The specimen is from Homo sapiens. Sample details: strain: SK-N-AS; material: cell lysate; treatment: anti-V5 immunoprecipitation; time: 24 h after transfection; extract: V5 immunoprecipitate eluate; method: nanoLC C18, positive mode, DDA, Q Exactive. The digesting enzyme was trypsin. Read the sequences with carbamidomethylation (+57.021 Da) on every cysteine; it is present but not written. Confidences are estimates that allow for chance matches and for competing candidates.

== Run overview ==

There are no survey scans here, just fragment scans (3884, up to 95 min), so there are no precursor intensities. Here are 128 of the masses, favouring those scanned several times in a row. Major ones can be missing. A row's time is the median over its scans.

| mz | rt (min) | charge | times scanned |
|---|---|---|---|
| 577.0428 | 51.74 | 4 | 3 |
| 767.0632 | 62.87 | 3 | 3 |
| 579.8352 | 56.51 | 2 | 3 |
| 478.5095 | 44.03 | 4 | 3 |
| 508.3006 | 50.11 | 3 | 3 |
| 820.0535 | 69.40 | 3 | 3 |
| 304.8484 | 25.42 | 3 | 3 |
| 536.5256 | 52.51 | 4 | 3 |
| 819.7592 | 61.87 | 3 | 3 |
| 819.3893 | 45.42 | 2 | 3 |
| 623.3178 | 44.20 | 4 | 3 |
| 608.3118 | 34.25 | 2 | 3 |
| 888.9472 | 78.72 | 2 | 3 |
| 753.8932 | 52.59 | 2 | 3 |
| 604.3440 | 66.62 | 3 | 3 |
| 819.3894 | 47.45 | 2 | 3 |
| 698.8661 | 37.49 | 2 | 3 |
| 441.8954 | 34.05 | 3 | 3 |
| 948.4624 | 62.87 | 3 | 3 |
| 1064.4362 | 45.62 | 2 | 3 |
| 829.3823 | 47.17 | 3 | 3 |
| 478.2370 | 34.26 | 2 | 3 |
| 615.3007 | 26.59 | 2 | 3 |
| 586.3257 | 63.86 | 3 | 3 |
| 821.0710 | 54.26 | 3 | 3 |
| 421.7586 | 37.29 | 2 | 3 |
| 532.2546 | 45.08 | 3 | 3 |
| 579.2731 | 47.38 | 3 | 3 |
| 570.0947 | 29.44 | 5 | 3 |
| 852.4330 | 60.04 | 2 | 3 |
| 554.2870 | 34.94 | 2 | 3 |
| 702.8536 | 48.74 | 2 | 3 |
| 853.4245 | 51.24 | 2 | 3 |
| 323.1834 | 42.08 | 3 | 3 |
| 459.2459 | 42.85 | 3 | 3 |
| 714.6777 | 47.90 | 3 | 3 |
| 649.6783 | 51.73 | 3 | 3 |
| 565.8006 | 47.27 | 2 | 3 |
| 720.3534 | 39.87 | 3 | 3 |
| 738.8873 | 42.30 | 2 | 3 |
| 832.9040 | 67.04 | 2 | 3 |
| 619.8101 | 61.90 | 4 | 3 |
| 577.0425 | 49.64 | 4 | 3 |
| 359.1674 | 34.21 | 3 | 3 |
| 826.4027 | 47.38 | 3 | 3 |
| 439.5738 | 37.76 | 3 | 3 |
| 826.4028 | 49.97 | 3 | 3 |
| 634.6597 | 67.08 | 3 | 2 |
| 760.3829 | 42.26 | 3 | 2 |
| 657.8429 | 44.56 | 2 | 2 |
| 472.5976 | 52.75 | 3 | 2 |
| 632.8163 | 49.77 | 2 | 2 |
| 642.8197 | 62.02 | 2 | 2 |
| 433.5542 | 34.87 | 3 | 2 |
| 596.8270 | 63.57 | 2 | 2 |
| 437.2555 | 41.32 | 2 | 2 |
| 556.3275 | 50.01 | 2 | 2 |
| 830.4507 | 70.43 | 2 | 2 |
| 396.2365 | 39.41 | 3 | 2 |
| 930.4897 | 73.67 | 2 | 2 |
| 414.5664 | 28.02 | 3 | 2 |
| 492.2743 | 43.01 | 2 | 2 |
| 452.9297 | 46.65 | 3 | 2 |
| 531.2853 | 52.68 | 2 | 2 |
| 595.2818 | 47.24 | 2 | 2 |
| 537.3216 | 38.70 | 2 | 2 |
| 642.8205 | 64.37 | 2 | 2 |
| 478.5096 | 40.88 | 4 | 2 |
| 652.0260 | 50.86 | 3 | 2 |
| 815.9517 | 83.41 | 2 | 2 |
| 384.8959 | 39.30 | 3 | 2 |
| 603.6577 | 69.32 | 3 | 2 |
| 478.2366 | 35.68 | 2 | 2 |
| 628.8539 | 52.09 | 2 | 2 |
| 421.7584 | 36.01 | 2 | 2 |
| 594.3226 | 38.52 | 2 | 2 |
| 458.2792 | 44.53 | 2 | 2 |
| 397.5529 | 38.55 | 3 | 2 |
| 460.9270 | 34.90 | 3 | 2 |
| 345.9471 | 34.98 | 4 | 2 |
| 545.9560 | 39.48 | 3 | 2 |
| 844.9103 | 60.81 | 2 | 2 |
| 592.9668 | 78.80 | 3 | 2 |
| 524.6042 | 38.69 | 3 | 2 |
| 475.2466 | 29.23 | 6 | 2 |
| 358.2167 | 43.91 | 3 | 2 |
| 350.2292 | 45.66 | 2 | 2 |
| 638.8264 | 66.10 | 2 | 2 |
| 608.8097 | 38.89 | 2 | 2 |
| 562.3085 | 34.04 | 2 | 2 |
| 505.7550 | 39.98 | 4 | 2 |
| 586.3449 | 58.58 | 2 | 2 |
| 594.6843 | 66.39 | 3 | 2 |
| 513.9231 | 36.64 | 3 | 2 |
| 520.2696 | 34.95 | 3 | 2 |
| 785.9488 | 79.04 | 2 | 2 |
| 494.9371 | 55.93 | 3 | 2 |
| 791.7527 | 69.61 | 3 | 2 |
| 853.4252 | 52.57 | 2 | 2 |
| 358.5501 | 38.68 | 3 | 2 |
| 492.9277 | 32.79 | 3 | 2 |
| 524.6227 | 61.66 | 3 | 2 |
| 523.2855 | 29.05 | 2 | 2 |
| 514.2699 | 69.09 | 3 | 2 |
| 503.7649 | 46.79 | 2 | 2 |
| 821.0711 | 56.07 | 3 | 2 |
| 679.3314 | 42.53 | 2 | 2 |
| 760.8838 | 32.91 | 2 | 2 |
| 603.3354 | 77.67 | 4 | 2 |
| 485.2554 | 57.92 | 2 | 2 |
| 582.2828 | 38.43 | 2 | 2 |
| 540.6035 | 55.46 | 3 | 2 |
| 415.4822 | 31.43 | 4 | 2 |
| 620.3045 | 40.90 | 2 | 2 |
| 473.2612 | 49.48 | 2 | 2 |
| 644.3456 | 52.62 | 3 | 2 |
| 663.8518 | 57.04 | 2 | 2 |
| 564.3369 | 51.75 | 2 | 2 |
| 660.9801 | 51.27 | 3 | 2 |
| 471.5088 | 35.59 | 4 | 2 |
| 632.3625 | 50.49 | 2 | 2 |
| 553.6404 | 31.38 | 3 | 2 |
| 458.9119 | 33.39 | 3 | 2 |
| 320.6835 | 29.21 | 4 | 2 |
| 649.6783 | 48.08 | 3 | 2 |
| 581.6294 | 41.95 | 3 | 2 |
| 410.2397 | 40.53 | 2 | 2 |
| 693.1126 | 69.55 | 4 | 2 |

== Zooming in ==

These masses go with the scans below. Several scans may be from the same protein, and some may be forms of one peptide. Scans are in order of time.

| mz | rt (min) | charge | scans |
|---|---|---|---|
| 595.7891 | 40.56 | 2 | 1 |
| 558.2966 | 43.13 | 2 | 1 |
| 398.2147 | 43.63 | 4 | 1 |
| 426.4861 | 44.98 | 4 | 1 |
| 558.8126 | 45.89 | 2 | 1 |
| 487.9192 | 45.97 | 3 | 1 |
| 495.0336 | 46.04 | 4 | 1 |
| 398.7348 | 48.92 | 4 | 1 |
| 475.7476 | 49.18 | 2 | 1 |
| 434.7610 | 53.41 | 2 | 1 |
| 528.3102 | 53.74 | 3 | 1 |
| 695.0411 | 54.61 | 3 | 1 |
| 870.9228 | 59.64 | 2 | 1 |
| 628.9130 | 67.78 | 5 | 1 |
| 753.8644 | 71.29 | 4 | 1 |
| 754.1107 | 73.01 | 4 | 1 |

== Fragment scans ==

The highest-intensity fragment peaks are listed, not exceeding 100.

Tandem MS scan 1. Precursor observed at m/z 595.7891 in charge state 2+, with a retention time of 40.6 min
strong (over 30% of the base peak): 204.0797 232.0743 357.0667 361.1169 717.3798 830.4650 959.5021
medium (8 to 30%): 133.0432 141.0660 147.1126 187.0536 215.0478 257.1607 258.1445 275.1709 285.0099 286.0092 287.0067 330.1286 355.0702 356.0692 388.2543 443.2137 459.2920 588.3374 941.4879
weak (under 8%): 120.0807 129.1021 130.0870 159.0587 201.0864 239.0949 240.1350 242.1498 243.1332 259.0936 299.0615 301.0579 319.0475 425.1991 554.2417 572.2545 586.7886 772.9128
Peptide candidates:
  CAELEEALQK 0.99
From: Citron Rho-interacting kinase (CIT, O14578)
Peak identities:
ion	m/z
y1-H2O+	129.1021
y1-NH3+	130.0870
a1+	133.0432
y1+	147.1126
internal-AE	201.0864
a2+	204.0797
b2+	232.0743
internal-LQ	242.1498
internal-EL	243.1332
y2-H2O+	257.1607
y2-NH3+	258.1445
internal-EE	259.0936
y2+	275.1709
internal-EEA	330.1286
b3+	361.1169
y3+	388.2543
internal-AELE	443.2137
y4+	459.2920
prec-H2O++	586.7886
y5+	588.3374
y6+	717.3798
y7+	830.4650
y8-H2O+	941.4879
y8+	959.5021

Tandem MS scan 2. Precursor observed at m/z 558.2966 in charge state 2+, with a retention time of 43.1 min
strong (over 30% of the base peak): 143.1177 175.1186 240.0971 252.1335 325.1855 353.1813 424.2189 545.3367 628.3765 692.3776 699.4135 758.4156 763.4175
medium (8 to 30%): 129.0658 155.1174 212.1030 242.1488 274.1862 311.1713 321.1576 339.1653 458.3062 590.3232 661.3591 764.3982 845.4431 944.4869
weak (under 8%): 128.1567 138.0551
Peptide candidates:
  [-17.0265]-QQIAM[+15.9949]SAIVR 0.99
From: Citron Rho-interacting kinase (CIT, O14578)
Peak identities:
ion	m/z
y1+	175.1186
a2+	212.1030
b2+	240.0971
internal-QI	242.1488
y2+	274.1862
a3+	325.1855
b3+	353.1813
b4+	424.2189
y4+	458.3062
y5+	545.3367
y6-CH4SO+	628.3765
y6+	692.3776
y7-CH4SO+	699.4135
y7+	763.4175

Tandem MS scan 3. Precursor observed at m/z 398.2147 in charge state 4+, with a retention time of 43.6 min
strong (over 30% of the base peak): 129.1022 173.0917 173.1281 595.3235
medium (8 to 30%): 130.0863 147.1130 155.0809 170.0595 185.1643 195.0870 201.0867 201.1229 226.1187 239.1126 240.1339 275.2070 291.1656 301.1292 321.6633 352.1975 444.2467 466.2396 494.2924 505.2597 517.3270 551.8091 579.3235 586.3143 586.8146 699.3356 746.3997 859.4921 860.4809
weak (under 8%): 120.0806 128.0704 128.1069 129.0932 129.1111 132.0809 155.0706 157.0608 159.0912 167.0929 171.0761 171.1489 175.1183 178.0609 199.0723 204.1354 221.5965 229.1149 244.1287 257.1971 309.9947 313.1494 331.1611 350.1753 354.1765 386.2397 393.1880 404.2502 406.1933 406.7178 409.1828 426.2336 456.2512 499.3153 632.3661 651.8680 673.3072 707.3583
Peptide candidates:
  AESLSDKLNDLEKK 0.99
From: Citron Rho-interacting kinase (CIT, O14578)
Peak identities:
ion	m/z
y1-H2O+	129.1022
y1-NH3+	130.0863
y1+	147.1130
a2+	173.0917
b2+	201.0867
y2-H2O+	257.1971
y2+	275.2070
internal-SDK-H2O	313.1494
internal-SDK	331.1611
y3-H2O+	386.2397
y3+	404.2502
internal-LSDK	444.2467
y8++	494.2924
y4-H2O+	499.3153
y4+	517.3270
y9++	551.8091
y10-H2O++	586.3143
y10-NH3++	586.8146
y10++	595.3235
y5+	632.3661
y11++	651.8680
y6+	746.3997
y7+	859.4921

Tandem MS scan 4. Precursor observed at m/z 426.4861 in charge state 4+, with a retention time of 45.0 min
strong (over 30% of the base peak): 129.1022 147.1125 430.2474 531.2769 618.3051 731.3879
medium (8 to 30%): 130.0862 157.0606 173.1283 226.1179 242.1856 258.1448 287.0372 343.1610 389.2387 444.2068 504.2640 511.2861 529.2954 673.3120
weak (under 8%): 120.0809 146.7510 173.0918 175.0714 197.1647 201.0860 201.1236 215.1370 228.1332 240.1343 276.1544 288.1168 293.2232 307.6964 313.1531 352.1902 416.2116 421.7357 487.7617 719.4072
Peptide candidates:
  LKAESLSDKLNDLEK 0.99
From: Citron Rho-interacting kinase (CIT, O14578)
Peak identities:
ion	m/z
y1-H2O+	129.1022
y1-NH3+	130.0862
y1+	147.1125
internal-AE-CO	173.0918
internal-SL-CO	173.1283
internal-AE	201.0860
internal-SL	201.1236
internal-LN	228.1332
b2+	242.1856
y2-H2O+	258.1448
y2+	276.1544
internal-AES	288.1168
internal-LND	343.1610
y3+	389.2387
internal-KAES	416.2116
y7-NH3++	421.7357
y7++	430.2474
y8++	487.7617
y4+	504.2640
b5-H2O+	511.2861
b5+	529.2954
y9++	531.2769
y5+	618.3051
y6+	731.3879

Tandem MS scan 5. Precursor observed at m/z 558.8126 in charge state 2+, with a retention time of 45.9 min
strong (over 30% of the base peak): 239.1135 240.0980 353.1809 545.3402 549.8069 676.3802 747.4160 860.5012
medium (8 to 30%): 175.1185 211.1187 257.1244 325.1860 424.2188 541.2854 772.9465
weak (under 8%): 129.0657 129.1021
Peptide candidates:
  QQIAMSAIVR 0.99
From: Citron Rho-interacting kinase (CIT, O14578)
Peak identities:
ion	m/z
y1+	175.1185
b2-H2O+	239.1135
b2-NH3+	240.0980
b2+	257.1244
b3-NH3+	353.1809
b4-NH3+	424.2188
y5+	545.3402
prec-H2O++	549.8069
y6+	676.3802
y7+	747.4160
y8+	860.5012

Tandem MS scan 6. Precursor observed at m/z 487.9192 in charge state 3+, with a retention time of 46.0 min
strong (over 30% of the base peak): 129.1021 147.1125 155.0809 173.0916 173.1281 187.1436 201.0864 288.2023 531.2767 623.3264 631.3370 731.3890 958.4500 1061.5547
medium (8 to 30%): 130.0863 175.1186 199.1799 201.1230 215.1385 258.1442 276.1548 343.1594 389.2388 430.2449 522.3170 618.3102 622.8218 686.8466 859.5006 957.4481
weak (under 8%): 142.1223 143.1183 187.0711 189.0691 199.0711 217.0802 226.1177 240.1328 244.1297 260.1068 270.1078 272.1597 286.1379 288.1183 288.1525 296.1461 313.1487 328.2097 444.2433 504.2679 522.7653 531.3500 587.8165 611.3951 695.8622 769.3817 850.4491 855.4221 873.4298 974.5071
Compared with scan 3, the neutral mass is about 128.09 Da lighter. Shared peaks include that scan's b2+ and y1+. Moved by the same mass: that scan's y3+ to 276.1548 (y2+ here), y4+ to 389.2388 (y3+ here), y5+ to 504.2679 (y4+ here), y6+ to 618.3102 (y5+ here), y7+ to 731.3890 (y6+ here).
Peptide candidates:
  AESLSDKLNDLEK 0.99
From: Citron Rho-interacting kinase (CIT, O14578)
Peak identities:
ion	m/z
y1-H2O+	129.1021
y1-NH3+	130.0863
y1+	147.1125
a2+	173.0916
internal-SL-CO	173.1281
internal-ES-H2O	199.0711
b2+	201.0864
internal-SL	201.1230
internal-ES	217.0802
internal-DK	244.1297
y2-H2O+	258.1442
b3-H2O+	270.1078
y2+	276.1548
b3+	288.1183
internal-SLS	288.1525
internal-LND	343.1594
y3+	389.2388
y7++	430.2449
internal-LSDK	444.2433
y4+	504.2679
y9-NH3++	522.7653
y9++	531.2767
y10++	587.8165
y5+	618.3102
y11-NH3++	622.8218
y11++	631.3370
y12-H2O++	686.8466
y12++	695.8622
y6+	731.3890
y7+	859.5006
y8+	974.5071
y9+	1061.5547

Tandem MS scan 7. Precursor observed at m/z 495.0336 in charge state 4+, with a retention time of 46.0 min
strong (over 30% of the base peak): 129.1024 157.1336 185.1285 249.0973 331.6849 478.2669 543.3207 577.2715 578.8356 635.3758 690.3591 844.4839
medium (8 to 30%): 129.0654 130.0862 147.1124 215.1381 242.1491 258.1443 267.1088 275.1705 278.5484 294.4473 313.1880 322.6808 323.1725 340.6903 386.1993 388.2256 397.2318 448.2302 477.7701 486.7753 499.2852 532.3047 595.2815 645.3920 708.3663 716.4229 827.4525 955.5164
Peptide candidates:
  EHKAEILALQQALKEQK 0.99
From: Citron Rho-interacting kinase (CIT, O14578)
Peak identities:
ion	m/z
y1-H2O+	129.1024
y1-NH3+	130.0862
y1+	147.1124
internal-LA-CO	157.1336
internal-LA	185.1285
internal-LQ	242.1491
b2-H2O+	249.0973
y2-NH3+	258.1443
b2+	267.1088
y2+	275.1705
internal-ALQ	313.1880
y3-H2O+	386.1993
b4-H2O+	448.2302
y8-H2O++	477.7701
y8-NH3++	478.2669
y8++	486.7753
internal-LKEQ	499.2852
y4+	532.3047
y9++	543.3207
b5-H2O+	577.2715
y10++	578.8356
b5+	595.2815
y11++	635.3758
y5+	645.3920
b6-H2O+	690.3591
b6+	708.3663
y6+	716.4229
y7-NH3+	827.4525
y7+	844.4839
y8-NH3+	955.5164

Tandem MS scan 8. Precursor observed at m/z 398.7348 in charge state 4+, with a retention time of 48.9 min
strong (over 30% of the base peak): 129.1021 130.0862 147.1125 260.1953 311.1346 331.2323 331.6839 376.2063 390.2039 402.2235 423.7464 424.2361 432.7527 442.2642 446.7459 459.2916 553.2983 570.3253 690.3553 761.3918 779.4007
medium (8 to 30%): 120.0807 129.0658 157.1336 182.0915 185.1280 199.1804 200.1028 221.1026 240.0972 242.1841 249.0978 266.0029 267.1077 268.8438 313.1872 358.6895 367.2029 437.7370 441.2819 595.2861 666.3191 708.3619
Against scan 7, this peptide measures about 385.20 Da lighter. Recurring here: scan 7's b2+, b5+, b6+ and y1+. Shifted by that mass: scan 7's y5+ to 260.1953 (y2+ here), y6+ to 331.2323 (y3+ here), y7+ to 459.2916 (y4+ here).
Peptide candidates:
  EHKAEILALQQALK 0.90
  EHKAEIALLQQALK 0.05
From: Citron Rho-interacting kinase (CIT, O14578)
Peak identities (best match):
ion	m/z
y1-H2O+	129.1021
y1-NH3+	130.0862
y1+	147.1125
internal-LA-CO	157.1336
internal-LA	185.1280
internal-QA	200.1028
y2-H2O+	242.1841
b2-H2O+	249.0978
y2+	260.1953
b2+	267.1077
internal-ALQ	313.1872
y3+	331.2323
a3+	367.2029
b7-H2O++	402.2235
b8-H2O++	437.7370
y4-H2O+	441.2819
y4-NH3+	442.2642
b8++	446.7459
y4+	459.2916
y5-NH3+	570.3253
b5+	595.2861
b6-H2O+	690.3553
b6+	708.3619

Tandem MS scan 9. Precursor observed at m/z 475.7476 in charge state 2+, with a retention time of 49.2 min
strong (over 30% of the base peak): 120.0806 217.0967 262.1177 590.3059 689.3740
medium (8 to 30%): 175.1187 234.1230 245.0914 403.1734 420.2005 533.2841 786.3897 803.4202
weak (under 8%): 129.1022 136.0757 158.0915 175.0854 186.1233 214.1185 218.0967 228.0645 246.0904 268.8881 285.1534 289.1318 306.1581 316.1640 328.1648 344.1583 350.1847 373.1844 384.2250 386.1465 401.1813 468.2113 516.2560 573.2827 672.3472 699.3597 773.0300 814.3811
Peptide candidates:
  FNVGLNMR 0.99
From: Citron Rho-interacting kinase (CIT, O14578)
Peak identities:
ion	m/z
Imm-F	120.0806
y1-NH3+	158.0915
y1+	175.1187
internal-NV-CO	186.1233
internal-NV	214.1185
internal-NM-CO	218.0967
a2+	234.1230
b2-NH3+	245.0914
internal-NM	246.0904
b2+	262.1177
internal-GLN	285.1534
y2-NH3+	289.1318
y2+	306.1581
b3-NH3+	344.1583
internal-NVGL	384.2250
b4-NH3+	401.1813
y3-NH3+	403.1734
y3+	420.2005
y4-NH3+	516.2560
y4+	533.2841
y5-NH3+	573.2827
y5+	590.3059
y6-NH3+	672.3472
y6+	689.3740
y7-NH3+	786.3897
y7+	803.4202

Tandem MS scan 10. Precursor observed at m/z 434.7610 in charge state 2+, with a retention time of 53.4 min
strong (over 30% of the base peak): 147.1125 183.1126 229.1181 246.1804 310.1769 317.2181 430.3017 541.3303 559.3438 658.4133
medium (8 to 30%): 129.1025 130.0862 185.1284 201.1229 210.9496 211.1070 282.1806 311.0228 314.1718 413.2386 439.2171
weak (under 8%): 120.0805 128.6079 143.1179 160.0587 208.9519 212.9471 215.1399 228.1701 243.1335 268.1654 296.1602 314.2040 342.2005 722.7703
Peptide candidates:
  [-17.0265]-QVVELAVK 0.99
From: Citron Rho-interacting kinase (CIT, O14578)
Peak identities:
ion	m/z
y1-H2O+	129.1025
y1-NH3+	130.0862
y1+	147.1125
a2+	183.1126
internal-LA	185.1284
internal-VE-CO	201.1229
b2+	211.1070
internal-EL-CO	215.1399
y2-H2O+	228.1701
internal-VE	229.1181
internal-EL	243.1335
y2+	246.1804
a3+	282.1806
internal-ELA-H2O	296.1602
b3+	310.1769
internal-ELA	314.1718
y3+	317.2181
internal-VEL	342.2005
internal-VELA	413.2386
y4+	430.3017
b4+	439.2171
y5-H2O+	541.3303
y5+	559.3438
y6+	658.4133

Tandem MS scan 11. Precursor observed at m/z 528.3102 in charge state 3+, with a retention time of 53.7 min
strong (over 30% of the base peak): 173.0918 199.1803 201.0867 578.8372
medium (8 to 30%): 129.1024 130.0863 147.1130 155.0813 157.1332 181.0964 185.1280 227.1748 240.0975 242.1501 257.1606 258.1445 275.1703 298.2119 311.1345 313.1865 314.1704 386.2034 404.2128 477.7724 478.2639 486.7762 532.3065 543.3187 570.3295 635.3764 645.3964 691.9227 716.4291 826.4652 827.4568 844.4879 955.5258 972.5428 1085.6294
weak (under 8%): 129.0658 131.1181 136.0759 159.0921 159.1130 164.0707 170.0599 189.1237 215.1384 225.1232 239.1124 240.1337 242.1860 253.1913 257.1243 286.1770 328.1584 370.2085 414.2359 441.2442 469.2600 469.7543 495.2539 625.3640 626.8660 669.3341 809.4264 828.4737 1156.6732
Relative to scan 7, the neutral mass is about 394.20 Da lighter. Shared peaks include scan 7's y4+, y5+, y6+, y7+, y8++, y9++, y10++ and y11++. Moved by the same mass: scan 7's b5+ to 201.0867 (b2+ here), b6+ to 314.1704 (b3+ here).
Peptide candidates:
  AEILALQQALKEQK 0.99
From: Citron Rho-interacting kinase (CIT, O14578)
Peak identities:
ion	m/z
y1-H2O+	129.1024
y1-NH3+	130.0863
y1+	147.1130
internal-LA-CO	157.1332
a2+	173.0918
internal-LA	185.1280
internal-IL-CO	199.1803
b2+	201.0867
internal-IL	227.1748
internal-LQ	242.1501
internal-LK	242.1860
internal-QQ	257.1243
y2-H2O+	257.1606
y2-NH3+	258.1445
y2+	275.1703
a3+	286.1770
internal-ILA	298.2119
internal-ALQ	313.1865
b3+	314.1704
internal-QQA	328.1584
internal-LQQ	370.2085
y3-H2O+	386.2034
y3+	404.2128
y7-NH3++	414.2359
internal-ALQQ	441.2442
y8-H2O++	477.7724
y8-NH3++	478.2639
y8++	486.7762
y4+	532.3065
y9++	543.3187
y10-NH3++	570.3295
y10++	578.8372
y11-NH3++	626.8660
y11++	635.3764
y5+	645.3964
y12++	691.9227
y6+	716.4291
y7-NH3+	827.4568
y7+	844.4879
y8-NH3+	955.5258
y8+	972.5428
y9+	1085.6294
y10+	1156.6732

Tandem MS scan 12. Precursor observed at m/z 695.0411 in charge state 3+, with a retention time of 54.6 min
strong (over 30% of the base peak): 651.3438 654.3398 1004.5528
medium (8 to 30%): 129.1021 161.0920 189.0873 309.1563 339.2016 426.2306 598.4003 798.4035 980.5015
Peptide candidates:
  KEDPALPTQVPLQYNELK 0.60
  other 0.40
From: Citron Rho-interacting kinase (CIT, O14578), if the peptide is right
Peak identities:
ion	m/z
y1-H2O+	129.1021
internal-PLQ	339.2016
b6+	654.3398
b9+	980.5015
y8+	1004.5528

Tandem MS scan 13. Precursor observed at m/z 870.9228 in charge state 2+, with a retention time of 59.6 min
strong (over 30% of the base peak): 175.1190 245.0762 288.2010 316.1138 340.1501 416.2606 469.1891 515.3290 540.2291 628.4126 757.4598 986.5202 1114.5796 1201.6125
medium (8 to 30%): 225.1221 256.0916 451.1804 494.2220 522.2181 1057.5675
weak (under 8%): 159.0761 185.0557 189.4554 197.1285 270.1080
Peptide candidates:
  [-17.0265]-QLDEASGANDEIVQLR 0.99
From: Citron Rho-interacting kinase (CIT, O14578)
Peak identities:
ion	m/z
internal-AS	159.0761
y1+	175.1190
a2+	197.1285
b2+	225.1221
internal-DE	245.0762
y2+	288.2010
internal-DEA	316.1138
b3+	340.1501
y3+	416.2606
b4-H2O+	451.1804
b4+	469.1891
y4+	515.3290
b5-H2O+	522.2181
b5+	540.2291
y5+	628.4126
y6+	757.4598
y8+	986.5202
y9+	1057.5675
y10+	1114.5796
y11+	1201.6125

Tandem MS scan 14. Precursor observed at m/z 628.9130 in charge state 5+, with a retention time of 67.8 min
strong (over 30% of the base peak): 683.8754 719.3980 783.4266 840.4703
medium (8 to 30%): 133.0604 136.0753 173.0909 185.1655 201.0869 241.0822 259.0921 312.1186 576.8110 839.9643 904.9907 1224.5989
Peptide candidates:
  TELEETTAEAEEEIQALTAHRDEIQRK 0.60
  other 0.40
From: Citron Rho-interacting kinase (CIT, O14578), if the peptide is right
Peak identities:
ion	m/z
internal-TA	173.0909
internal-AE	201.0869
internal-EE-H2O	241.0822
internal-EE	259.0921
y9++	576.8110
y11++	683.8754
y12++	719.3980
y13++	783.4266
y14++	839.9643

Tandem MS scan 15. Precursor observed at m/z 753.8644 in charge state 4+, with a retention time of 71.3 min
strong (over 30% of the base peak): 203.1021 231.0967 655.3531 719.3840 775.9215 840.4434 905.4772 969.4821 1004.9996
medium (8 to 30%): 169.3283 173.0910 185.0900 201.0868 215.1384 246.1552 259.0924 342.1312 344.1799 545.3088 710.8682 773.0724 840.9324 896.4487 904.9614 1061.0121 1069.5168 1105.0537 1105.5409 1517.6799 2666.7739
Peptide candidates:
  TELEETTAEAEEEIQALTAHRDEIQR 0.90
From: Citron Rho-interacting kinase (CIT, O14578)
Peak identities:
ion	m/z
internal-TA	173.0910
internal-AE	201.0868
a2+	203.1021
internal-LT	215.1384
b2+	231.0967
internal-EE	259.0924
b3+	344.1799
y4+	545.3088
y11++	655.3531
y12-NH3++	710.8682
y12++	719.3840
y13++	775.9215
y14++	840.4434
y15-NH3++	896.4487
y15++	904.9614
y16++	969.4821
y17++	1004.9996
y18-NH3++	1061.0121
y18++	1069.5168
y19++	1105.0537

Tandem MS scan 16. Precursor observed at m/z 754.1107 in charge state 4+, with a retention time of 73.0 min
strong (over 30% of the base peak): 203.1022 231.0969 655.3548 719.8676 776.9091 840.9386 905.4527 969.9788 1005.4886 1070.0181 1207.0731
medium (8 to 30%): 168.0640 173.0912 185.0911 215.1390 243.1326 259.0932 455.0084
Relative to scan 15, the neutral mass is about 0.99 Da heavier. The peaks in common include scan 15's b2+ and y11++. Moved by the same mass, divided by the ion's charge: scan 15's y12++ to 719.8676, y14++ to 840.9386, y15++ to 905.4527, y16++ to 969.9788, y17++ to 1005.4886.
Peptide candidates:
  TELEETTAEAEEEIQ[+0.9840]ALTAHRDEIQR 0.85
  other 0.15
From: Citron Rho-interacting kinase (CIT, O14578)
Peak identities:
ion	m/z
internal-TA	173.0912
a2+	203.1022
internal-LT	215.1390
b2+	231.0969
internal-EL	243.1326
internal-EE	259.0932
y11++	655.3548
y12++	719.8676
y14++	840.9386
y15++	905.4527
y16++	969.9788
y17++	1005.4886
y18++	1070.0181

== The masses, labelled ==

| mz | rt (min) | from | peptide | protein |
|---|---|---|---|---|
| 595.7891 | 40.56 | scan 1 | CAELEEALQK | CIT |
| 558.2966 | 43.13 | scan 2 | [-17.0265]-QQIAM[+15.9949]SAIVR | CIT |
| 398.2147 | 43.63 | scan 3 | AESLSDKLNDLEKK | CIT |
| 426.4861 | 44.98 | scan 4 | LKAESLSDKLNDLEK | CIT |
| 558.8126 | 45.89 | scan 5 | QQIAMSAIVR | CIT |
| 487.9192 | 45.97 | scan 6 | AESLSDKLNDLEK | CIT |
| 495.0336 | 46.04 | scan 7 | EHKAEILALQQALKEQK | CIT |
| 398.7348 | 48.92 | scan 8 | EHKAEILALQQALK | CIT |
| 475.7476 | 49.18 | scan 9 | FNVGLNMR | CIT |
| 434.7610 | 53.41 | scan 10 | [-17.0265]-QVVELAVK | CIT |
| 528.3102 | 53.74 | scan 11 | AEILALQQALKEQK | CIT |
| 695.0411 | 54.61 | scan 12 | KEDPALPTQVPLQYNELK (uncertain) | CIT, if the peptide is right |
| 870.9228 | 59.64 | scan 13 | [-17.0265]-QLDEASGANDEIVQLR | CIT |
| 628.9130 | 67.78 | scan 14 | TELEETTAEAEEEIQALTAHRDEIQRK (uncertain) | CIT, if the peptide is right |
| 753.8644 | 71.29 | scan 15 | TELEETTAEAEEEIQALTAHRDEIQR | CIT |
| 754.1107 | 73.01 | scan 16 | TELEETTAEAEEEIQ[+0.9840]ALTAHRDEIQR | CIT |

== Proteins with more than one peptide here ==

- Scans 1, 2, 3, 4, 5, 6, 7, 8, 9, 10, 11, 13, 15 and 16: 12 peptides of Citron Rho-interacting kinase (CIT, O14578). These scans cover residues 909-934, 973-988, 1087-1127, 1272-1281, 1312-1321 and 1365-1372 of its 2027 residues. Scans 12 and 14 may belong here too.